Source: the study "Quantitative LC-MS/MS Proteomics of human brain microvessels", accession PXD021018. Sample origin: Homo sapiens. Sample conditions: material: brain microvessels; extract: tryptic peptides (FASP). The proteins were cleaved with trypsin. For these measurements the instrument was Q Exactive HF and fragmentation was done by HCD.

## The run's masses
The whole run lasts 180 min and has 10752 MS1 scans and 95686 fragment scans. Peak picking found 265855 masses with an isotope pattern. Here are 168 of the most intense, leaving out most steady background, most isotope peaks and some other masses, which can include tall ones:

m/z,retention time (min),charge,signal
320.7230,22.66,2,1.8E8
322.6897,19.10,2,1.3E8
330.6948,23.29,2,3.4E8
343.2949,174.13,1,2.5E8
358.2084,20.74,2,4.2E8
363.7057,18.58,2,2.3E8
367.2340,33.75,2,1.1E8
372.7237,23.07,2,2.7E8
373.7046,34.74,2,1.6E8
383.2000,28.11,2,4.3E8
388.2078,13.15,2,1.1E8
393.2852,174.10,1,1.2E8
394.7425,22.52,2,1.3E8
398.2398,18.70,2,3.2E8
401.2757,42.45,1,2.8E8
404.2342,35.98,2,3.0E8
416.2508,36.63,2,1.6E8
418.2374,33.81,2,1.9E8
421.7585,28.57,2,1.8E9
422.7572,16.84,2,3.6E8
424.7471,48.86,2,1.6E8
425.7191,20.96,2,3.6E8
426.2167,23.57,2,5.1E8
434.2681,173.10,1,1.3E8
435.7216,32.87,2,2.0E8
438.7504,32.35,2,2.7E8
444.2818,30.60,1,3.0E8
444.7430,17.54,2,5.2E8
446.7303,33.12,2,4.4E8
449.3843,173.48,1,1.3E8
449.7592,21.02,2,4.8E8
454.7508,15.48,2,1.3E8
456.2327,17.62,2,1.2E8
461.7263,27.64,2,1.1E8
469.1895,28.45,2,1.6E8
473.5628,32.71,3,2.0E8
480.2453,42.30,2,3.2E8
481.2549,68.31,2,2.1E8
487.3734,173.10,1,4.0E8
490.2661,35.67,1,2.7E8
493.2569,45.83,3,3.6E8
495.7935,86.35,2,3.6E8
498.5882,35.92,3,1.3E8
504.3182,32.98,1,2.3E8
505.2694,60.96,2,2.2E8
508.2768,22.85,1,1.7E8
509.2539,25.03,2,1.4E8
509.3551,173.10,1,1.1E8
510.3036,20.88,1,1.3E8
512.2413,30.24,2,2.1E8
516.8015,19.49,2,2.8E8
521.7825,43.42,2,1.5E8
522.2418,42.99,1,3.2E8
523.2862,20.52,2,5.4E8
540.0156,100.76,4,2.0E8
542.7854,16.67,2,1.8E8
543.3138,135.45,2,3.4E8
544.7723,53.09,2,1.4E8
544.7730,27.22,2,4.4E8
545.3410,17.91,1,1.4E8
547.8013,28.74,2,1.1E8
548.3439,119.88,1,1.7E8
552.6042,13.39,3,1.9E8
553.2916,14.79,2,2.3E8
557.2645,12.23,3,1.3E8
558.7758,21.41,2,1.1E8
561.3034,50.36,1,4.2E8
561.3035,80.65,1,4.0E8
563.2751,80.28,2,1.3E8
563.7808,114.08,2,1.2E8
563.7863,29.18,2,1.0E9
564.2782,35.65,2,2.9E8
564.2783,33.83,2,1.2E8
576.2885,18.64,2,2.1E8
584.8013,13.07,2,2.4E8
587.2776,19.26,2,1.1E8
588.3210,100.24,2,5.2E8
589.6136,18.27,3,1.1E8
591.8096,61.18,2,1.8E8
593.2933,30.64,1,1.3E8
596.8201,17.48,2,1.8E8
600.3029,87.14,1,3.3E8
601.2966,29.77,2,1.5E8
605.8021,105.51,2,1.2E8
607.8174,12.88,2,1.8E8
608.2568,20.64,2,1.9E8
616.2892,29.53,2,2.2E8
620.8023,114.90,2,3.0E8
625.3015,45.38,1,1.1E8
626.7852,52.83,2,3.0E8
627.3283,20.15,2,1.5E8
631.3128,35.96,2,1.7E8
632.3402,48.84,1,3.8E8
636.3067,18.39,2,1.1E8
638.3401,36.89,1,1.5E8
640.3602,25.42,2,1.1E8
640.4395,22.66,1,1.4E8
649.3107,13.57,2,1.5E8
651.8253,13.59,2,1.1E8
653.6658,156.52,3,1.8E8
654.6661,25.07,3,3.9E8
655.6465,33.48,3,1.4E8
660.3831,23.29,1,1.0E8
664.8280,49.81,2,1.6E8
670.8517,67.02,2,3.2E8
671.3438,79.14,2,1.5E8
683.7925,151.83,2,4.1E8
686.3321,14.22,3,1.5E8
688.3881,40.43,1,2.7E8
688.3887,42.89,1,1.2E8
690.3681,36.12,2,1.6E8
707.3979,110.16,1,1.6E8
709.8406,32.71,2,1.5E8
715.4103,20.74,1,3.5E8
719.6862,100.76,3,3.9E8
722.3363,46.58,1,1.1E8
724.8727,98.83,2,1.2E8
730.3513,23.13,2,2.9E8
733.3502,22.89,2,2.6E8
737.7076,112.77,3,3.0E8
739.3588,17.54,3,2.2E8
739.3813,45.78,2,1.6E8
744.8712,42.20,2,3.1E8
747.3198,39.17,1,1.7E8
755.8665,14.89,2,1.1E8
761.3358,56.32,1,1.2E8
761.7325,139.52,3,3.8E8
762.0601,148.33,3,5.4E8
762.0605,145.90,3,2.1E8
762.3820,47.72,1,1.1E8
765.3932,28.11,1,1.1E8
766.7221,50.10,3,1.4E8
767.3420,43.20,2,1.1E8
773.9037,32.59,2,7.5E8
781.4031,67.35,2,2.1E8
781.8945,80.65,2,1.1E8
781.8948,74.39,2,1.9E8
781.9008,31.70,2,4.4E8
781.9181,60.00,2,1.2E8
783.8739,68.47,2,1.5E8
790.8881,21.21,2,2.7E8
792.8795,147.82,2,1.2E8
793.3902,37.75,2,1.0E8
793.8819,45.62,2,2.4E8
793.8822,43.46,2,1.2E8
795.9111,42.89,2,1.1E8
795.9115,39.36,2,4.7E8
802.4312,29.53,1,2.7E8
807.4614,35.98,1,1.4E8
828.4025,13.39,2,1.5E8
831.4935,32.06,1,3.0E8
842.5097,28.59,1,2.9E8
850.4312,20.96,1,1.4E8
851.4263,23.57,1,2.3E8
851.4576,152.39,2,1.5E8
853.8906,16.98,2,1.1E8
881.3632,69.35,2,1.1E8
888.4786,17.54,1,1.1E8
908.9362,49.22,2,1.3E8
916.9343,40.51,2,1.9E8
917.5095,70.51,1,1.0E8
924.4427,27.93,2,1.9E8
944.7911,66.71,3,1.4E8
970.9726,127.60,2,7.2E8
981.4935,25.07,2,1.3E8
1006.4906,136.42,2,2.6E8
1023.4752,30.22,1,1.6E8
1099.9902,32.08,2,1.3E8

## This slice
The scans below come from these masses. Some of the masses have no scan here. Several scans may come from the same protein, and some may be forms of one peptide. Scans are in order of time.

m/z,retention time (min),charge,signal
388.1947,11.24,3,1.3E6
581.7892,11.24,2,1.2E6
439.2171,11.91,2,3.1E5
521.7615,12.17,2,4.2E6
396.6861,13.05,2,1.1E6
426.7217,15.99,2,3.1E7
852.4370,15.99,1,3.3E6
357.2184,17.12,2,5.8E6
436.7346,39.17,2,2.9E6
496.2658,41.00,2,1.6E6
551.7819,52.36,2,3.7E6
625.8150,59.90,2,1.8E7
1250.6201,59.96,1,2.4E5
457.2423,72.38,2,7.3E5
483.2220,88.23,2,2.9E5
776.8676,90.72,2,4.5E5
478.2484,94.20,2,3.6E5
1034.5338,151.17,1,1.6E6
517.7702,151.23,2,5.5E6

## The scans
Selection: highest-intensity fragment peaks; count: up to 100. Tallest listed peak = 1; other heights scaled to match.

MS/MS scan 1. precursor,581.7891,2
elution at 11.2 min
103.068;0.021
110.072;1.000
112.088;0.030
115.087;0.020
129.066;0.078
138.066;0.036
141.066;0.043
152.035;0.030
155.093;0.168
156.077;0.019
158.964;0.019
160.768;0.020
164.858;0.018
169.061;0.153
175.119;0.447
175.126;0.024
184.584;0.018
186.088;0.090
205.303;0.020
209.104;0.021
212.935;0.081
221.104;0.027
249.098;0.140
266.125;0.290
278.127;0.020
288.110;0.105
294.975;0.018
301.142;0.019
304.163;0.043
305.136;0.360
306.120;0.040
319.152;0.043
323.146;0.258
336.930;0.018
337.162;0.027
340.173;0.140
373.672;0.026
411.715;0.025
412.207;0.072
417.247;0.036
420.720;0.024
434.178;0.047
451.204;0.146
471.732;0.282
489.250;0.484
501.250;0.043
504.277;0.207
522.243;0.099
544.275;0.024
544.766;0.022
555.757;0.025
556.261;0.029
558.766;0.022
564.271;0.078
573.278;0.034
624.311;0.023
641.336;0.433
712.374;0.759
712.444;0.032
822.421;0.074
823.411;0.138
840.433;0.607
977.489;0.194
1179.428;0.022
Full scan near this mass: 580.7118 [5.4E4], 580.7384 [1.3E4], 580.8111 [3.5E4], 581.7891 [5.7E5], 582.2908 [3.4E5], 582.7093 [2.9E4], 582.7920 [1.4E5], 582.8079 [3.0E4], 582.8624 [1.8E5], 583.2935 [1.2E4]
Sequences that fit:
1. GQHQAHSLER: 99%
From: Myelin proteolipid protein (PLP1, P60201)
Peak annotations: H immonium = 110.072 | R-NH3 immonium = 112.088 | b2-NH3 = 169.061 | y1 = 175.119 | b2 = 186.088 | internal-AH = 209.104 | internal-QH = 266.125 | y2 = 304.163 | b3-H2O = 305.136 | b3-NH3 = 306.120 | b3 = 323.146 | internal-HQA = 337.162 | b7++ = 373.672 | y7-H2O++ = 411.715 | y7-NH3++ = 412.207 | y3 = 417.247 | y7++ = 420.720 | b4-NH3 = 434.178 | b4 = 451.204 | y8++ = 489.250 | y4 = 504.277 | b5 = 522.243 | y9-H2O++ = 544.275 | y9-NH3++ = 544.766 | p-NH3++ = 573.278 | y5-NH3 = 624.311 | y5 = 641.336 | y6 = 712.374 | y7-H2O = 822.421 | y7-NH3 = 823.411 | y7 = 840.433 | y8 = 977.489

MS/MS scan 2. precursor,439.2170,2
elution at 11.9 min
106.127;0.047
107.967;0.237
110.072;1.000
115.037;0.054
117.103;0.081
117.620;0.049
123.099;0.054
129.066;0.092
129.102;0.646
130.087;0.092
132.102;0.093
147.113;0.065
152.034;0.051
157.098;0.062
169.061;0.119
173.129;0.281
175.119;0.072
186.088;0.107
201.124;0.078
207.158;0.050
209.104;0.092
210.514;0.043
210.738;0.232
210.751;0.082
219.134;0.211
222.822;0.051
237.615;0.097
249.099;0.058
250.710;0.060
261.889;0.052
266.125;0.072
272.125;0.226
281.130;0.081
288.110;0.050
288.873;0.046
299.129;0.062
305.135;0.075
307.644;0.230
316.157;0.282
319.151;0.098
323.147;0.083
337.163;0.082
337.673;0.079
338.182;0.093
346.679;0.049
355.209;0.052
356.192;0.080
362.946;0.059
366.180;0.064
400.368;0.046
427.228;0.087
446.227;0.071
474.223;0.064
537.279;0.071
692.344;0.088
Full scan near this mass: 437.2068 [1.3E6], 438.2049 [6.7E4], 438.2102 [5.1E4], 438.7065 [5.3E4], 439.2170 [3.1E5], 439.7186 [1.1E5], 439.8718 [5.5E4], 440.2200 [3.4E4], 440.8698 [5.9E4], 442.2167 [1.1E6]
Compared with scan 1, this peptide measures about 285.14 Da lighter. Shared peaks include scan 1's b2 and b3. Shifted by that mass: that scan's y3 to 132.102 (y1 here), y4 to 219.134 (y2 here), y5 to 356.192 (y3 here), y6 to 427.228 (y4 here), y8 to 692.344 (y6 here).
Sequences that fit:
1. GQHQAHSL: 99%
From: Myelin proteolipid protein (PLP1, P60201)
Peak annotations: H immonium = 110.072 | y1 = 132.102 | b2-NH3 = 169.061 | b2 = 186.088 | y2-H2O = 201.124 | y2 = 219.134 | b3-H2O = 305.135 | b3 = 323.147 | internal-HQA = 337.163 | y6-H2O++ = 337.673 | y3-H2O = 338.182 | y6++ = 346.679 | y3 = 356.192 | y4 = 427.228 | internal-HQAH = 474.223 | y5-H2O = 537.279 | y6 = 692.344

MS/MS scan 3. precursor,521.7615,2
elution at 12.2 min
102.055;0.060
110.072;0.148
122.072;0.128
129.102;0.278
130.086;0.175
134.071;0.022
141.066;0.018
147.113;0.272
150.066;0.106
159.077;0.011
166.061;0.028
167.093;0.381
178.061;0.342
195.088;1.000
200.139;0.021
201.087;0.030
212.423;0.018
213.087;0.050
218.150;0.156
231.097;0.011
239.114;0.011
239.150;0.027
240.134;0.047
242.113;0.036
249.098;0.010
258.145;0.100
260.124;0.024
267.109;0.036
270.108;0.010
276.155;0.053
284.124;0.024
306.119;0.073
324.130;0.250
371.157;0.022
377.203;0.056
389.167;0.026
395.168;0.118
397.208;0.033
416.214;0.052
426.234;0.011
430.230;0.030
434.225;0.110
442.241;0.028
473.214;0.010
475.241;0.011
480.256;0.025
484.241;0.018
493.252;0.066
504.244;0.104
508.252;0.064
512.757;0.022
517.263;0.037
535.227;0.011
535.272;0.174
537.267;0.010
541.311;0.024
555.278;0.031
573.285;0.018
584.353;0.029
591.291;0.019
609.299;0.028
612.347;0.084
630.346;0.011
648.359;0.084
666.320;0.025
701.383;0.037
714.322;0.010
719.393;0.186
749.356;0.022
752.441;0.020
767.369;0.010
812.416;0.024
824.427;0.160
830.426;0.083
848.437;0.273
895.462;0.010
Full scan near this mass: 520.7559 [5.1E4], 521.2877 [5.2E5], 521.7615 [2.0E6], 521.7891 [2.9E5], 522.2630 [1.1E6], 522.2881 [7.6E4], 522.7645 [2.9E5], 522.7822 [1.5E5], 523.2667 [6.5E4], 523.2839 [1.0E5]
Sequences that fit:
1. GHEALTGTEK: 99%
From: Myelin proteolipid protein (PLP1, P60201)
Peak annotations: E immonium = 102.055 | H immonium = 110.072 | y1-H2O = 129.102 | y1-NH3 = 130.086 | internal-TG-H2O = 141.066 | y1 = 147.113 | internal-TG = 159.077 | a2 = 167.093 | b2 = 195.088 | internal-EA = 201.087 | internal-TE-H2O = 213.087 | internal-TE = 231.097 | internal-HE-CO = 239.114 | internal-TGT-H2O = 242.113 | internal-HE-H2O = 249.098 | y2-H2O = 258.145 | internal-TGT = 260.124 | internal-HE = 267.109 | y2 = 276.155 | b3-H2O = 306.119 | b3 = 324.130 | y3 = 377.203 | internal-TGTE = 389.167 | b4 = 395.168 | y4-H2O = 416.214 | y4 = 434.225 | a5 = 480.256 | y9-H2O++ = 484.241 | y9++ = 493.252 | b5 = 508.252 | p-H2O++ = 512.757 | y5-H2O = 517.263 | y5 = 535.272 | b6-H2O = 591.291 | b6 = 609.299 | y6-H2O = 630.346 | y6 = 648.359 | b7 = 666.320 | y7-H2O = 701.383 | y7 = 719.393 | b8-H2O = 749.356 | b8 = 767.369 | y8-H2O = 830.426 | y8 = 848.437

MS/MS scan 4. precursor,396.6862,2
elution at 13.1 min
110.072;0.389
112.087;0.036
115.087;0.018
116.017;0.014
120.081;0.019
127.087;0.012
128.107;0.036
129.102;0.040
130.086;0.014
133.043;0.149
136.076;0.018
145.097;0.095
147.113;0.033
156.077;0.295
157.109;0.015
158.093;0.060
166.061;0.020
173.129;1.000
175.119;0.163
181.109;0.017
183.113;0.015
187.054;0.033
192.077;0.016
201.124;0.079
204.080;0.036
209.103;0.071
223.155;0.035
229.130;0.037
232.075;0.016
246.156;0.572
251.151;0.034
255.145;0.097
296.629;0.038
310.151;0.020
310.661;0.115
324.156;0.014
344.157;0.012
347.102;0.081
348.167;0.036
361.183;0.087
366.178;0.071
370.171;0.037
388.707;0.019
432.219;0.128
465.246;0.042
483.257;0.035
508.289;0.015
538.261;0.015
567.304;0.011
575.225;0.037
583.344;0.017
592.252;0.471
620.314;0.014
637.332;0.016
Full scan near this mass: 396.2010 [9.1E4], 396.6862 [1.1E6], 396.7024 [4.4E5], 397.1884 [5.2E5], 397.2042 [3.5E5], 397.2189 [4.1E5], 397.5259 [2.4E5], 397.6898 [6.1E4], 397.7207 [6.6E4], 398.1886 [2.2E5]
Sequences that fit:
1. SLC(cam)ADAR: 99%
From: Myelin proteolipid protein (PLP1, P60201)
Peak annotations: R-NH3 immonium = 112.087 | C(cam) immonium = 133.043 | y1-H2O = 157.109 | y1-NH3 = 158.093 | a2 = 173.129 | y1 = 175.119 | b2-H2O = 183.113 | b2 = 201.124 | internal-C(cam)A-CO = 204.080 | y2-NH3 = 229.130 | internal-C(cam)A = 232.075 | y2 = 246.156 | y5++ = 296.629 | y3-NH3 = 344.157 | internal-C(cam)AD = 347.102 | y3 = 361.183 | y4 = 432.219 | y5-NH3 = 575.225 | y5 = 592.252

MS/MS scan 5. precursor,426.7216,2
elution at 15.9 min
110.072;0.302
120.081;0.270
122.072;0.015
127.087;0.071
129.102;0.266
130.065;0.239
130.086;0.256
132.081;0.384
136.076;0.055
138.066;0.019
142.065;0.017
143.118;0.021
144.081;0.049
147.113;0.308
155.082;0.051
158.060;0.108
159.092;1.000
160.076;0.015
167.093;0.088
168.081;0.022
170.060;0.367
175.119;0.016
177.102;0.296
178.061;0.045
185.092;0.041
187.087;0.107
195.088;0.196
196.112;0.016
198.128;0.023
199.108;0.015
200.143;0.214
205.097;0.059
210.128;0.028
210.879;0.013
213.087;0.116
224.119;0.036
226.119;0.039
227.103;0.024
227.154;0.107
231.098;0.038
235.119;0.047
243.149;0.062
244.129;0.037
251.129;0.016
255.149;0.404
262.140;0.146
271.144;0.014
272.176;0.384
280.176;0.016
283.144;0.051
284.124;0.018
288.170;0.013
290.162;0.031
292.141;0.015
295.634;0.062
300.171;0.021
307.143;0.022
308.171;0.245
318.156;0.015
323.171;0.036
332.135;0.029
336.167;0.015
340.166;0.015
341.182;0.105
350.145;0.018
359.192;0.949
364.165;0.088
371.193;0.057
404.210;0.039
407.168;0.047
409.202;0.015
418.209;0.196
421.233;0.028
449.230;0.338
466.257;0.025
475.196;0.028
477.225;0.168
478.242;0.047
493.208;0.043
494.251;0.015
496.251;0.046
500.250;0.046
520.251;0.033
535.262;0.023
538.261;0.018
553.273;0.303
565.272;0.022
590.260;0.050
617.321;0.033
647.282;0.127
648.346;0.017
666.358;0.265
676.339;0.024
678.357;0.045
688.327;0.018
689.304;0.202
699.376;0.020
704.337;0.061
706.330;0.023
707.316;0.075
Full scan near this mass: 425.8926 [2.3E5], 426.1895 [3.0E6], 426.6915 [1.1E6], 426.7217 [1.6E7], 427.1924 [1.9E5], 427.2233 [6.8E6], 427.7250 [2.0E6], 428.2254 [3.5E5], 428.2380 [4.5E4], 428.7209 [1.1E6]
Sequences that fit:
1. WLGHPDK: 99%
From: Myelin proteolipid protein (PLP1, P60201)
Peak annotations: H immonium = 110.072 | y1-H2O = 129.102 | y1-NH3 = 130.086 | y1 = 147.113 | W immonium = 159.092 | internal-GH-CO = 167.093 | internal-PD-CO = 185.092 | internal-GH = 195.088 | internal-PD = 213.087 | internal-HP = 235.119 | y2-H2O = 244.129 | y2 = 262.140 | a2 = 272.176 | internal-GHP = 292.141 | b2 = 300.171 | internal-LGH = 308.171 | y3-H2O = 341.182 | internal-HPD = 350.145 | y3 = 359.192 | internal-GHPD = 407.168 | p-NH3++ = 418.209 | a4 = 466.257 | y4-H2O = 478.242 | b4 = 494.251 | y4 = 496.251 | y5-H2O = 535.262 | y5 = 553.273 | y6-H2O = 648.346 | y6 = 666.358 | b6 = 706.330

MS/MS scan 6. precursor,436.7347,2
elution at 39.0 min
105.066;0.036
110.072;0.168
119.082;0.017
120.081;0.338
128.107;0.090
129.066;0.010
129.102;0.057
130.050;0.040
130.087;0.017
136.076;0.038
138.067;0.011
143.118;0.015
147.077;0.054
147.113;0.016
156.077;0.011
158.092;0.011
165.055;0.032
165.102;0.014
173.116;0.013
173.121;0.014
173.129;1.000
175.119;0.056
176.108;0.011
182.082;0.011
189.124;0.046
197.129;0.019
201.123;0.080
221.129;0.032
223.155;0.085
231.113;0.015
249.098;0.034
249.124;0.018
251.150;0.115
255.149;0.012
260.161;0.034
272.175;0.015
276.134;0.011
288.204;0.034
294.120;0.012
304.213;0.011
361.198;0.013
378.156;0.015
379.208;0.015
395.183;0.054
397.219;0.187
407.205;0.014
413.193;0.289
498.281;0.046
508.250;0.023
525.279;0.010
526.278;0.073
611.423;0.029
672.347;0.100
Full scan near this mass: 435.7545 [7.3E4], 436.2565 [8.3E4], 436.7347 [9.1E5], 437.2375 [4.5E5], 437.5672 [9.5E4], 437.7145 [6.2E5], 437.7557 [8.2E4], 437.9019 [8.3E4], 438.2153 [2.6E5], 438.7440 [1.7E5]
Sequences that fit:
1. SIFQHIQ: 98%
From: Thyroid hormone receptor-associated protein 3 (THRAP3, Q9Y2W1)
Peak annotations: H immonium = 110.072 | F immonium = 120.081 | y1-H2O = 129.066 | y1-NH3 = 130.050 | y1 = 147.077 | a2 = 173.129 | b2 = 201.123 | internal-HI-CO = 223.155 | internal-HI = 251.150 | y2 = 260.161 | internal-FQ = 276.134 | y3-H2O = 379.208 | y3 = 397.219 | internal-FQH = 413.193 | y4-NH3 = 508.250 | y4 = 525.279 | internal-IFQH = 526.278 | y5 = 672.347

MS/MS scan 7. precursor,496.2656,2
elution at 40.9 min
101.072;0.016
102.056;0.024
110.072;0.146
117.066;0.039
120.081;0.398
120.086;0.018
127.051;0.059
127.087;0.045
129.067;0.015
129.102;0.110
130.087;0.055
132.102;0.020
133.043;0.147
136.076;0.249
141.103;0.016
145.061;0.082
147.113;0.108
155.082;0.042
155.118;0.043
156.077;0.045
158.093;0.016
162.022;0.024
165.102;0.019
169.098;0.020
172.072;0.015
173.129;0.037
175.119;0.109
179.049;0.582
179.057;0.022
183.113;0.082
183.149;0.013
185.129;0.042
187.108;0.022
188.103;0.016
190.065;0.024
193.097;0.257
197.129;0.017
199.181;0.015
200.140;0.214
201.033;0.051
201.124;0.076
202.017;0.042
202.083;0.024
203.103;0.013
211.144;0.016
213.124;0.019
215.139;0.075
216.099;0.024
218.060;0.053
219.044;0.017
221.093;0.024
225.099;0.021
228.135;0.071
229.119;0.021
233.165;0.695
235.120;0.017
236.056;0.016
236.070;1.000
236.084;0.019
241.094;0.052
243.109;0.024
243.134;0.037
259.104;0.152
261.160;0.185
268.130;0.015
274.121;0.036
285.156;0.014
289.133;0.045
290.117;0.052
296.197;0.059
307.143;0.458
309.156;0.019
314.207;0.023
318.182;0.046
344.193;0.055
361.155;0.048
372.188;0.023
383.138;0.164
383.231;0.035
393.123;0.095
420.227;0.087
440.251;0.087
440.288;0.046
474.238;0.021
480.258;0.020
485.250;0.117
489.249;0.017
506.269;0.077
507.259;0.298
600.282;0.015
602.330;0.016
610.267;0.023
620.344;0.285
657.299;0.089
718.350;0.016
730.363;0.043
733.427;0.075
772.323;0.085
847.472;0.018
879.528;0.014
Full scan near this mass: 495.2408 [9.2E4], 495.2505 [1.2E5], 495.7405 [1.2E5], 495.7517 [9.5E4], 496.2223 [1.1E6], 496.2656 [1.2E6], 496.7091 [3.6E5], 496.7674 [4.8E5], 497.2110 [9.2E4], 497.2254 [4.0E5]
Sequences that fit:
1. GSNLLSIC(cam)K: 99%
From: Myelin proteolipid protein (PLP1, P60201)
Peak annotations: a2 = 117.066 | b2-H2O = 127.051 | y1-H2O = 129.102 | y1-NH3 = 130.087 | C(cam) immonium = 133.043 | b2 = 145.061 | y1 = 147.113 | b3-H2O = 241.094 | b3 = 259.104 | y2-H2O = 289.133 | y2-NH3 = 290.117 | internal-LLS-H2O = 296.197 | y2 = 307.143 | internal-LLS = 314.207 | a4 = 344.193 | internal-SIC(cam) = 361.155 | b4 = 372.188 | y3 = 420.227 | internal-LSIC(cam) = 474.238 | y4-H2O = 489.249 | y4 = 507.259 | y5-H2O = 602.330 | y5 = 620.344 | y6 = 733.427 | y7 = 847.472

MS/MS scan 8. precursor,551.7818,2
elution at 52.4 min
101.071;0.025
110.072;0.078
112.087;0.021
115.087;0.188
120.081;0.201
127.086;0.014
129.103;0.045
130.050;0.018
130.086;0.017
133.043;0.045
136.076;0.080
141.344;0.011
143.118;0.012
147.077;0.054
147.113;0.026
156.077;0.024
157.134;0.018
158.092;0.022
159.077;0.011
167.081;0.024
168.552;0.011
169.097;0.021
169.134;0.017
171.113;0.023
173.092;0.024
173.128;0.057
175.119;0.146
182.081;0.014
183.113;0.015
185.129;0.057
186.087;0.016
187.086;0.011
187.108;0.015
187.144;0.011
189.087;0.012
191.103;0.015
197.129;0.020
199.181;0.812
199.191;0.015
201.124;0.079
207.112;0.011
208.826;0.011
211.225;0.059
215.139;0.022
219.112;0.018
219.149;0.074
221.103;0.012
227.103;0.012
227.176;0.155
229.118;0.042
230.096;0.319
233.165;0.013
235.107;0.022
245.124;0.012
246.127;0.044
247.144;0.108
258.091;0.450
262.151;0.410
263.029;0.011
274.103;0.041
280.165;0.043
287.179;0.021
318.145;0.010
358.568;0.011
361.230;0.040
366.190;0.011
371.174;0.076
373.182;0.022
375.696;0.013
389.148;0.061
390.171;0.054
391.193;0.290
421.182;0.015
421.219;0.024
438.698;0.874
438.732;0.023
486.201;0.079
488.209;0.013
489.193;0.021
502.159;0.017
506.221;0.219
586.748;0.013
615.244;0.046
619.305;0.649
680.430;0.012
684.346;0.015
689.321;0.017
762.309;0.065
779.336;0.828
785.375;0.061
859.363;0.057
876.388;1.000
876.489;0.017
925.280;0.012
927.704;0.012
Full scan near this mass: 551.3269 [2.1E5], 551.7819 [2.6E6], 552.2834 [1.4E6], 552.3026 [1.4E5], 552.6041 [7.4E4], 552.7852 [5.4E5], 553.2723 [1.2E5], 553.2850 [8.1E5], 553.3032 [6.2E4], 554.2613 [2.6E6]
Sequences that fit:
1. LLPC(cam)LDESR: 99%
From: Deoxynucleoside triphosphate triphosphohydrolase SAMHD1 (SAMHD1, Q9Y3Z3)
Peak annotations: R-NH3 immonium = 112.087 | C(cam) immonium = 133.043 | y1-NH3 = 158.092 | y1 = 175.119 | a2 = 199.181 | internal-LD-CO = 201.124 | b2 = 227.176 | internal-LD = 229.118 | internal-PC(cam)-CO = 230.096 | y2-NH3 = 245.124 | internal-PC(cam) = 258.091 | y2 = 262.151 | internal-LPC(cam) = 371.174 | y3-H2O = 373.182 | internal-C(cam)LD = 389.148 | y6++ = 390.171 | y3 = 391.193 | y7++ = 438.698 | internal-PC(cam)LD = 486.201 | y4-H2O = 488.209 | y4-NH3 = 489.193 | y4 = 506.221 | internal-PC(cam)LDE = 615.244 | y5 = 619.305 | y6-NH3 = 762.309 | y6 = 779.336 | y7-NH3 = 859.363 | y7 = 876.388

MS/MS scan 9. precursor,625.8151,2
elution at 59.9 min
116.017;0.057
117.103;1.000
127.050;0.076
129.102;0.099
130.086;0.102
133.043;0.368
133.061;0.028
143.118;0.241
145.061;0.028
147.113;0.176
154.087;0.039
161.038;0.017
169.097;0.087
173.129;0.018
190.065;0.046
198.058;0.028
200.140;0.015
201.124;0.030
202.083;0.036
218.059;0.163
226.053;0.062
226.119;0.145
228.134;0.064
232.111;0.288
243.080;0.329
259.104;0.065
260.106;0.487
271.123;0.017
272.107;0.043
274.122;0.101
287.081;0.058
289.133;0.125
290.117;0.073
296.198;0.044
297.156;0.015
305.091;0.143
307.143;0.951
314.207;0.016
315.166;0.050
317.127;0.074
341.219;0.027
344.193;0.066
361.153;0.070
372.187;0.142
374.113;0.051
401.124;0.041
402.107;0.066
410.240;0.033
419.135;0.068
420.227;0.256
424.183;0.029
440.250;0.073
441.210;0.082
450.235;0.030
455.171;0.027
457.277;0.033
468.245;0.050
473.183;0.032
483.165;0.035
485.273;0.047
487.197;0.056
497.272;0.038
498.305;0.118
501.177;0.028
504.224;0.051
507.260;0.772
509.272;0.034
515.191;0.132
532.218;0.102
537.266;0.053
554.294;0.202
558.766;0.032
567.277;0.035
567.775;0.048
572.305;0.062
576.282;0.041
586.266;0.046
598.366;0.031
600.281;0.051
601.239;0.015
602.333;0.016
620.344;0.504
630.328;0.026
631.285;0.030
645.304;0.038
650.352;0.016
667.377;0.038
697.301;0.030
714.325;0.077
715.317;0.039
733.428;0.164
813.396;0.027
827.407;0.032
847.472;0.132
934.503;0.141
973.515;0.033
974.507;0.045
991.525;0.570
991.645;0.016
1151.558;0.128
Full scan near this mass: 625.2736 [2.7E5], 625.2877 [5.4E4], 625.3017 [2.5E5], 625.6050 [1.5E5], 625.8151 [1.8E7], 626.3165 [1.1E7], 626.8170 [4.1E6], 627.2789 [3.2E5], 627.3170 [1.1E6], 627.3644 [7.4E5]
Against scan 7, the neutral mass is about 259.10 Da heavier. The peaks in common include scan 7's y1, y2, y3, y4, y5, y6 and y7. Shifted by that mass: that scan's b4 to 631.285 (b6 here).
Sequences that fit:
1. VC(cam)GSNLLSIC(cam)K: 99%
From: Myelin proteolipid protein (PLP1, P60201)
Peak annotations: internal-GS-H2O = 127.050 | y1-H2O = 129.102 | y1-NH3 = 130.086 | C(cam) immonium = 133.043 | internal-GS = 145.061 | y1 = 147.113 | internal-LS-CO = 173.129 | internal-C(cam)G-CO = 190.065 | internal-NL-CO = 200.140 | internal-LS = 201.124 | internal-SN = 202.083 | internal-C(cam)G = 218.059 | internal-NL = 228.134 | a2 = 232.111 | internal-GSN = 259.104 | b2 = 260.106 | internal-IC(cam) = 274.122 | internal-C(cam)GS-H2O = 287.081 | a3 = 289.133 | y2-NH3 = 290.117 | internal-LLS-H2O = 296.198 | internal-SNL-H2O = 297.156 | internal-C(cam)GS = 305.091 | y2 = 307.143 | internal-LLS = 314.207 | internal-SNL = 315.166 | b3 = 317.127 | internal-NLL = 341.219 | internal-SIC(cam) = 361.153 | internal-GSNL = 372.187 | internal-C(cam)GSN = 419.135 | y3 = 420.227 | b5-NH3 = 501.177 | y4 = 507.260 | y10-H2O++ = 567.277 | y10-H2O++ 13C = 567.775 | y10++ = 576.282 | y5-H2O = 602.333 | y5 = 620.344 | b6 = 631.285 | y6 = 733.428 | b8-H2O = 813.396 | y7 = 847.472 | y8 = 934.503 | y9-H2O = 973.515 | y9-NH3 = 974.507 | y9 = 991.525 | y10 = 1151.558

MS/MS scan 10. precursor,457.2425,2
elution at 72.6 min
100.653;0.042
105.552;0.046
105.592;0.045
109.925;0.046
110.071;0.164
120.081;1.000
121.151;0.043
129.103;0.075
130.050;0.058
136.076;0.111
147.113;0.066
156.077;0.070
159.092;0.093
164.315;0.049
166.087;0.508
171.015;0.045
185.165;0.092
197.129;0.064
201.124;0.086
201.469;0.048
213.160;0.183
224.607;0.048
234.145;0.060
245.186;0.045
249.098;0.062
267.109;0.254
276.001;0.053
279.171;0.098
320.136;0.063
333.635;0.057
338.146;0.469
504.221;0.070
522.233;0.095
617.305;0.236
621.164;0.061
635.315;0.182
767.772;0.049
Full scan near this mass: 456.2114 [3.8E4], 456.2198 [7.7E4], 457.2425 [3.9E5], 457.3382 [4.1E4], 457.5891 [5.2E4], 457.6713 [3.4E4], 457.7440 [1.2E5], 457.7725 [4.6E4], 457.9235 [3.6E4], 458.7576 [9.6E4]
Sequences that fit:
1. EHAPSIIF: 99%
From: 26S proteasome regulatory subunit 8 (PSMC5, P62195)
Peak annotations: H immonium = 110.071 | F immonium = 120.081 | y1 = 166.087 | internal-SI = 201.124 | b2-H2O = 249.098 | b2 = 267.109 | y2 = 279.171 | b3-H2O = 320.136 | b3 = 338.146 | b5-H2O = 504.221 | b5 = 522.233 | b6-H2O = 617.305 | b6 = 635.315

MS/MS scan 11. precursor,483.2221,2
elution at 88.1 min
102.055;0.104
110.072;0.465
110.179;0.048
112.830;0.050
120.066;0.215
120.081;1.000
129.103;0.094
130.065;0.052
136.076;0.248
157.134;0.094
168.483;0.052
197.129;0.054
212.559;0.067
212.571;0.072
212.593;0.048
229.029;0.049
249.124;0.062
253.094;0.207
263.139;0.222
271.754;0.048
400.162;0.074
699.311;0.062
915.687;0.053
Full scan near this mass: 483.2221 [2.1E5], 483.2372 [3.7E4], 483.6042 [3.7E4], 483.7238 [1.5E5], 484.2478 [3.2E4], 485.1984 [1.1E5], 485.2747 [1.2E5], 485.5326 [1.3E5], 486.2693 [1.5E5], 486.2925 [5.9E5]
Sequences that fit:
1. HDFIGEFT: 95%
From: Copine-6 (CPNE6, O95741) (or a close relative)
Peak annotations: y1-H2O = 102.055 | H immonium = 110.072 | y1 = 120.066 | F immonium = 120.081 | y2-H2O = 249.124 | b2 = 253.094 | b3 = 400.162 | b6 = 699.311

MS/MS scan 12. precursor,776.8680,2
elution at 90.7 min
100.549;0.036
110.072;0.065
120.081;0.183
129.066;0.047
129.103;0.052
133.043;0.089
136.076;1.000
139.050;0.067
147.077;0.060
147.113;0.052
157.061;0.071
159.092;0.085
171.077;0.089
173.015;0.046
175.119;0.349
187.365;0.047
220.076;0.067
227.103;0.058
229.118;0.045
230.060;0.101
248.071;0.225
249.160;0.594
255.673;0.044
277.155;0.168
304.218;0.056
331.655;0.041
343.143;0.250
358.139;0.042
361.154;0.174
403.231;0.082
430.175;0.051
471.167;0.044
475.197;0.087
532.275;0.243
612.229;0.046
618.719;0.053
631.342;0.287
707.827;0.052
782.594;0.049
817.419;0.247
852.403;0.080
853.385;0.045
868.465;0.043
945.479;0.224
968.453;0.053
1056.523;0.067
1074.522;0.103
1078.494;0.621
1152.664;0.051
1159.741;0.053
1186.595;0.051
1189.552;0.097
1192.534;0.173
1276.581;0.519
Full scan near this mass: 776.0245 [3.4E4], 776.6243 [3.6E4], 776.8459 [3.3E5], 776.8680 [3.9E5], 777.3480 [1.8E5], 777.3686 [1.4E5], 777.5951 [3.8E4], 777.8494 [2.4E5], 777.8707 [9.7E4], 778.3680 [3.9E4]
Sequences that fit:
1. LYSDEQWVEVER: 99%
From: Copine-6 (CPNE6, O95741)
Peak annotations: Y immonium = 136.076 | W immonium = 159.092 | y1 = 175.119 | internal-VE = 229.118 | a2 = 249.160 | b2 = 277.155 | y3 = 403.231 | y4 = 532.275 | y5 = 631.342 | y6 = 817.419 | y7 = 945.479 | y8 = 1074.522 | y9 = 1189.552 | y10 = 1276.581
Probable second peptide in the scan: C(cam)SLNPEWNETFR, 2+, precursor 776.85. Ions: b2 = 248.071 | b3 = 361.154 | b4 = 475.197 | y6 = 852.403 | y8 = 1078.494 | y9 = 1192.534

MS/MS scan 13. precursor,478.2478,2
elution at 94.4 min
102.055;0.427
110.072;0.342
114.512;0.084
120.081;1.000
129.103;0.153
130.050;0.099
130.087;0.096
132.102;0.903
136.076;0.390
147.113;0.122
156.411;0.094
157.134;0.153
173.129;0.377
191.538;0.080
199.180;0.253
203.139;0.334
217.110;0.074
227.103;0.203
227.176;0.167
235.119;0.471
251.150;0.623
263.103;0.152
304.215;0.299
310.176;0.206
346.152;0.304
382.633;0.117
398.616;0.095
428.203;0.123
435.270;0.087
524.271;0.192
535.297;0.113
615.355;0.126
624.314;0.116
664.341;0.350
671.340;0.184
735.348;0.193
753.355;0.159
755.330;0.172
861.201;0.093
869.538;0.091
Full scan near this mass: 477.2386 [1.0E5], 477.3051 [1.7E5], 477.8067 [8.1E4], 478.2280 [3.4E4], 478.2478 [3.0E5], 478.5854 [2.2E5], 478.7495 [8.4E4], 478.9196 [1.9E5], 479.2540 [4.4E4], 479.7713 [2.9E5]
Sequences that fit:
1. HPELFEAL: 95%
From: 26S proteasome regulatory subunit 8 (PSMC5, P62195)
Peak annotations: E immonium = 102.055 | H immonium = 110.072 | F immonium = 120.081 | y1 = 132.102 | y2 = 203.139 | b2-H2O = 217.110 | internal-PE = 227.103 | b2 = 235.119 | b3-H2O = 346.152 | b5 = 624.314 | b6-H2O = 735.348 | b6 = 753.355

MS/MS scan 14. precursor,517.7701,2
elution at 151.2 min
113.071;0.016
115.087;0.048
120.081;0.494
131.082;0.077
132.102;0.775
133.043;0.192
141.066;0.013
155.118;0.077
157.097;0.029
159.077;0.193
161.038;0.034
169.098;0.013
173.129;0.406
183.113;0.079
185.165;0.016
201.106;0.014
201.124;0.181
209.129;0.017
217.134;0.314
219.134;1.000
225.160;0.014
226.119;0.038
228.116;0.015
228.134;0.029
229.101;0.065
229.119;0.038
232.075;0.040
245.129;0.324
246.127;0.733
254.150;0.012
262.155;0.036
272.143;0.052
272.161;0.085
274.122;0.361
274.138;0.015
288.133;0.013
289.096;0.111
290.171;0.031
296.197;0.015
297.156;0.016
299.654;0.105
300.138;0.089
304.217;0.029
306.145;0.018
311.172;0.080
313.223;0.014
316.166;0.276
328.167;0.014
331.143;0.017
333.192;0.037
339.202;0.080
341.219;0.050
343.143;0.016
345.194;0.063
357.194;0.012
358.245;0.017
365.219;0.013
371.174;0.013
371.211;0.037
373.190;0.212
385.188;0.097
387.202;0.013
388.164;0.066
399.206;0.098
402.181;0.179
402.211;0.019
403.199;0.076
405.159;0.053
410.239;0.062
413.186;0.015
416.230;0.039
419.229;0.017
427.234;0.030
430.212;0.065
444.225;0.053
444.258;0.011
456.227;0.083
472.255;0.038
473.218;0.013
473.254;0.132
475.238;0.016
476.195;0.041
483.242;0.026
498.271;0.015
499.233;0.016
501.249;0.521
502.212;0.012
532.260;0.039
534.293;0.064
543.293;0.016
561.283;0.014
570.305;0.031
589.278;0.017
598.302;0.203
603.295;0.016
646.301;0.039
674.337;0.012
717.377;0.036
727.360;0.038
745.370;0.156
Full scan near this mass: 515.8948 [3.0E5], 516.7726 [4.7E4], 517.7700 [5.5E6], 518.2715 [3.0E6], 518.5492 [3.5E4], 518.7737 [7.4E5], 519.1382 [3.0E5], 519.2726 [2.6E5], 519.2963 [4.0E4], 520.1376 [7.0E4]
Sequences that fit:
1. C(cam)LVGAPFASL: 99%
From: Myelin proteolipid protein (PLP1, P60201)
Peak annotations: F immonium = 120.081 | internal-AS-CO = 131.082 | y1 = 132.102 | a1 = 133.043 | internal-AS-H2O = 141.066 | internal-VG = 157.097 | internal-AS = 159.077 | internal-AP = 169.098 | y2-H2O = 201.124 | internal-PF-CO = 217.134 | y2 = 219.134 | internal-GAP = 226.119 | internal-VGA = 228.134 | internal-PF = 245.129 | a2 = 246.127 | y3-H2O = 272.161 | b2 = 274.122 | internal-FAS-H2O = 288.133 | y3 = 290.171 | internal-FAS = 306.145 | internal-APF = 316.166 | internal-LVGA = 341.219 | a3 = 345.194 | b3 = 373.190 | internal-APFA = 387.202 | internal-PFAS = 403.199 | y4-H2O = 419.229 | b4 = 430.212 | a5 = 473.254 | b5-H2O = 483.242 | b5 = 501.249 | y5 = 534.293 | a6 = 570.305 | b6 = 598.302 | a7 = 717.377 | b7-H2O = 727.360 | b7 = 745.370

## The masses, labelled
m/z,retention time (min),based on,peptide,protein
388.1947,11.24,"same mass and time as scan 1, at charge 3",GQHQAHSLER,PLP1
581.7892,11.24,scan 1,GQHQAHSLER,PLP1
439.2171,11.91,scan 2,GQHQAHSL,PLP1
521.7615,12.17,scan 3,GHEALTGTEK,PLP1
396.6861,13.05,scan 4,SLC(cam)ADAR,PLP1
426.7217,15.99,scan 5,WLGHPDK,PLP1
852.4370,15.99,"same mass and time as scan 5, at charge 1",WLGHPDK,PLP1
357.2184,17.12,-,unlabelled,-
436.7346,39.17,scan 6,SIFQHIQ,THRAP3
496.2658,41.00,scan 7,GSNLLSIC(cam)K,PLP1
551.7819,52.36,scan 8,LLPC(cam)LDESR,SAMHD1
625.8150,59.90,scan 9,VC(cam)GSNLLSIC(cam)K,PLP1
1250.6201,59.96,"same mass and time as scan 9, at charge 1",VC(cam)GSNLLSIC(cam)K,PLP1
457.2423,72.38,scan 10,EHAPSIIF,PSMC5
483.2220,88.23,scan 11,HDFIGEFT,CPNE6 (or a close relative)
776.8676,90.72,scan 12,LYSDEQWVEVER,CPNE6
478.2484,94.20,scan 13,HPELFEAL,PSMC5
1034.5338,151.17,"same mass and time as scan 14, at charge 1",C(cam)LVGAPFASL,PLP1
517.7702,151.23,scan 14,C(cam)LVGAPFASL,PLP1

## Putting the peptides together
- Scans 1, 2, 3, 4, 5, 7, 9 and 14: 8 peptides of Myelin proteolipid protein (PLP1, P60201). These scans cover residues 10-19, 36-45, 128-137, 145-151, 199-205 and 219-229 of its 277 residues.
- Scans 10 and 13: 2 peptides of 26S proteasome regulatory subunit 8 (PSMC5, P62195). These scans cover residues 171-178 and 240-247 of its 406 residues.
- Scans 11 and 12: 2 peptides of Copine-6 (CPNE6, O95741). These scans cover residues 48-59 and 236-243 of its 557 residues. 1 of the peptides could also come from a close relative.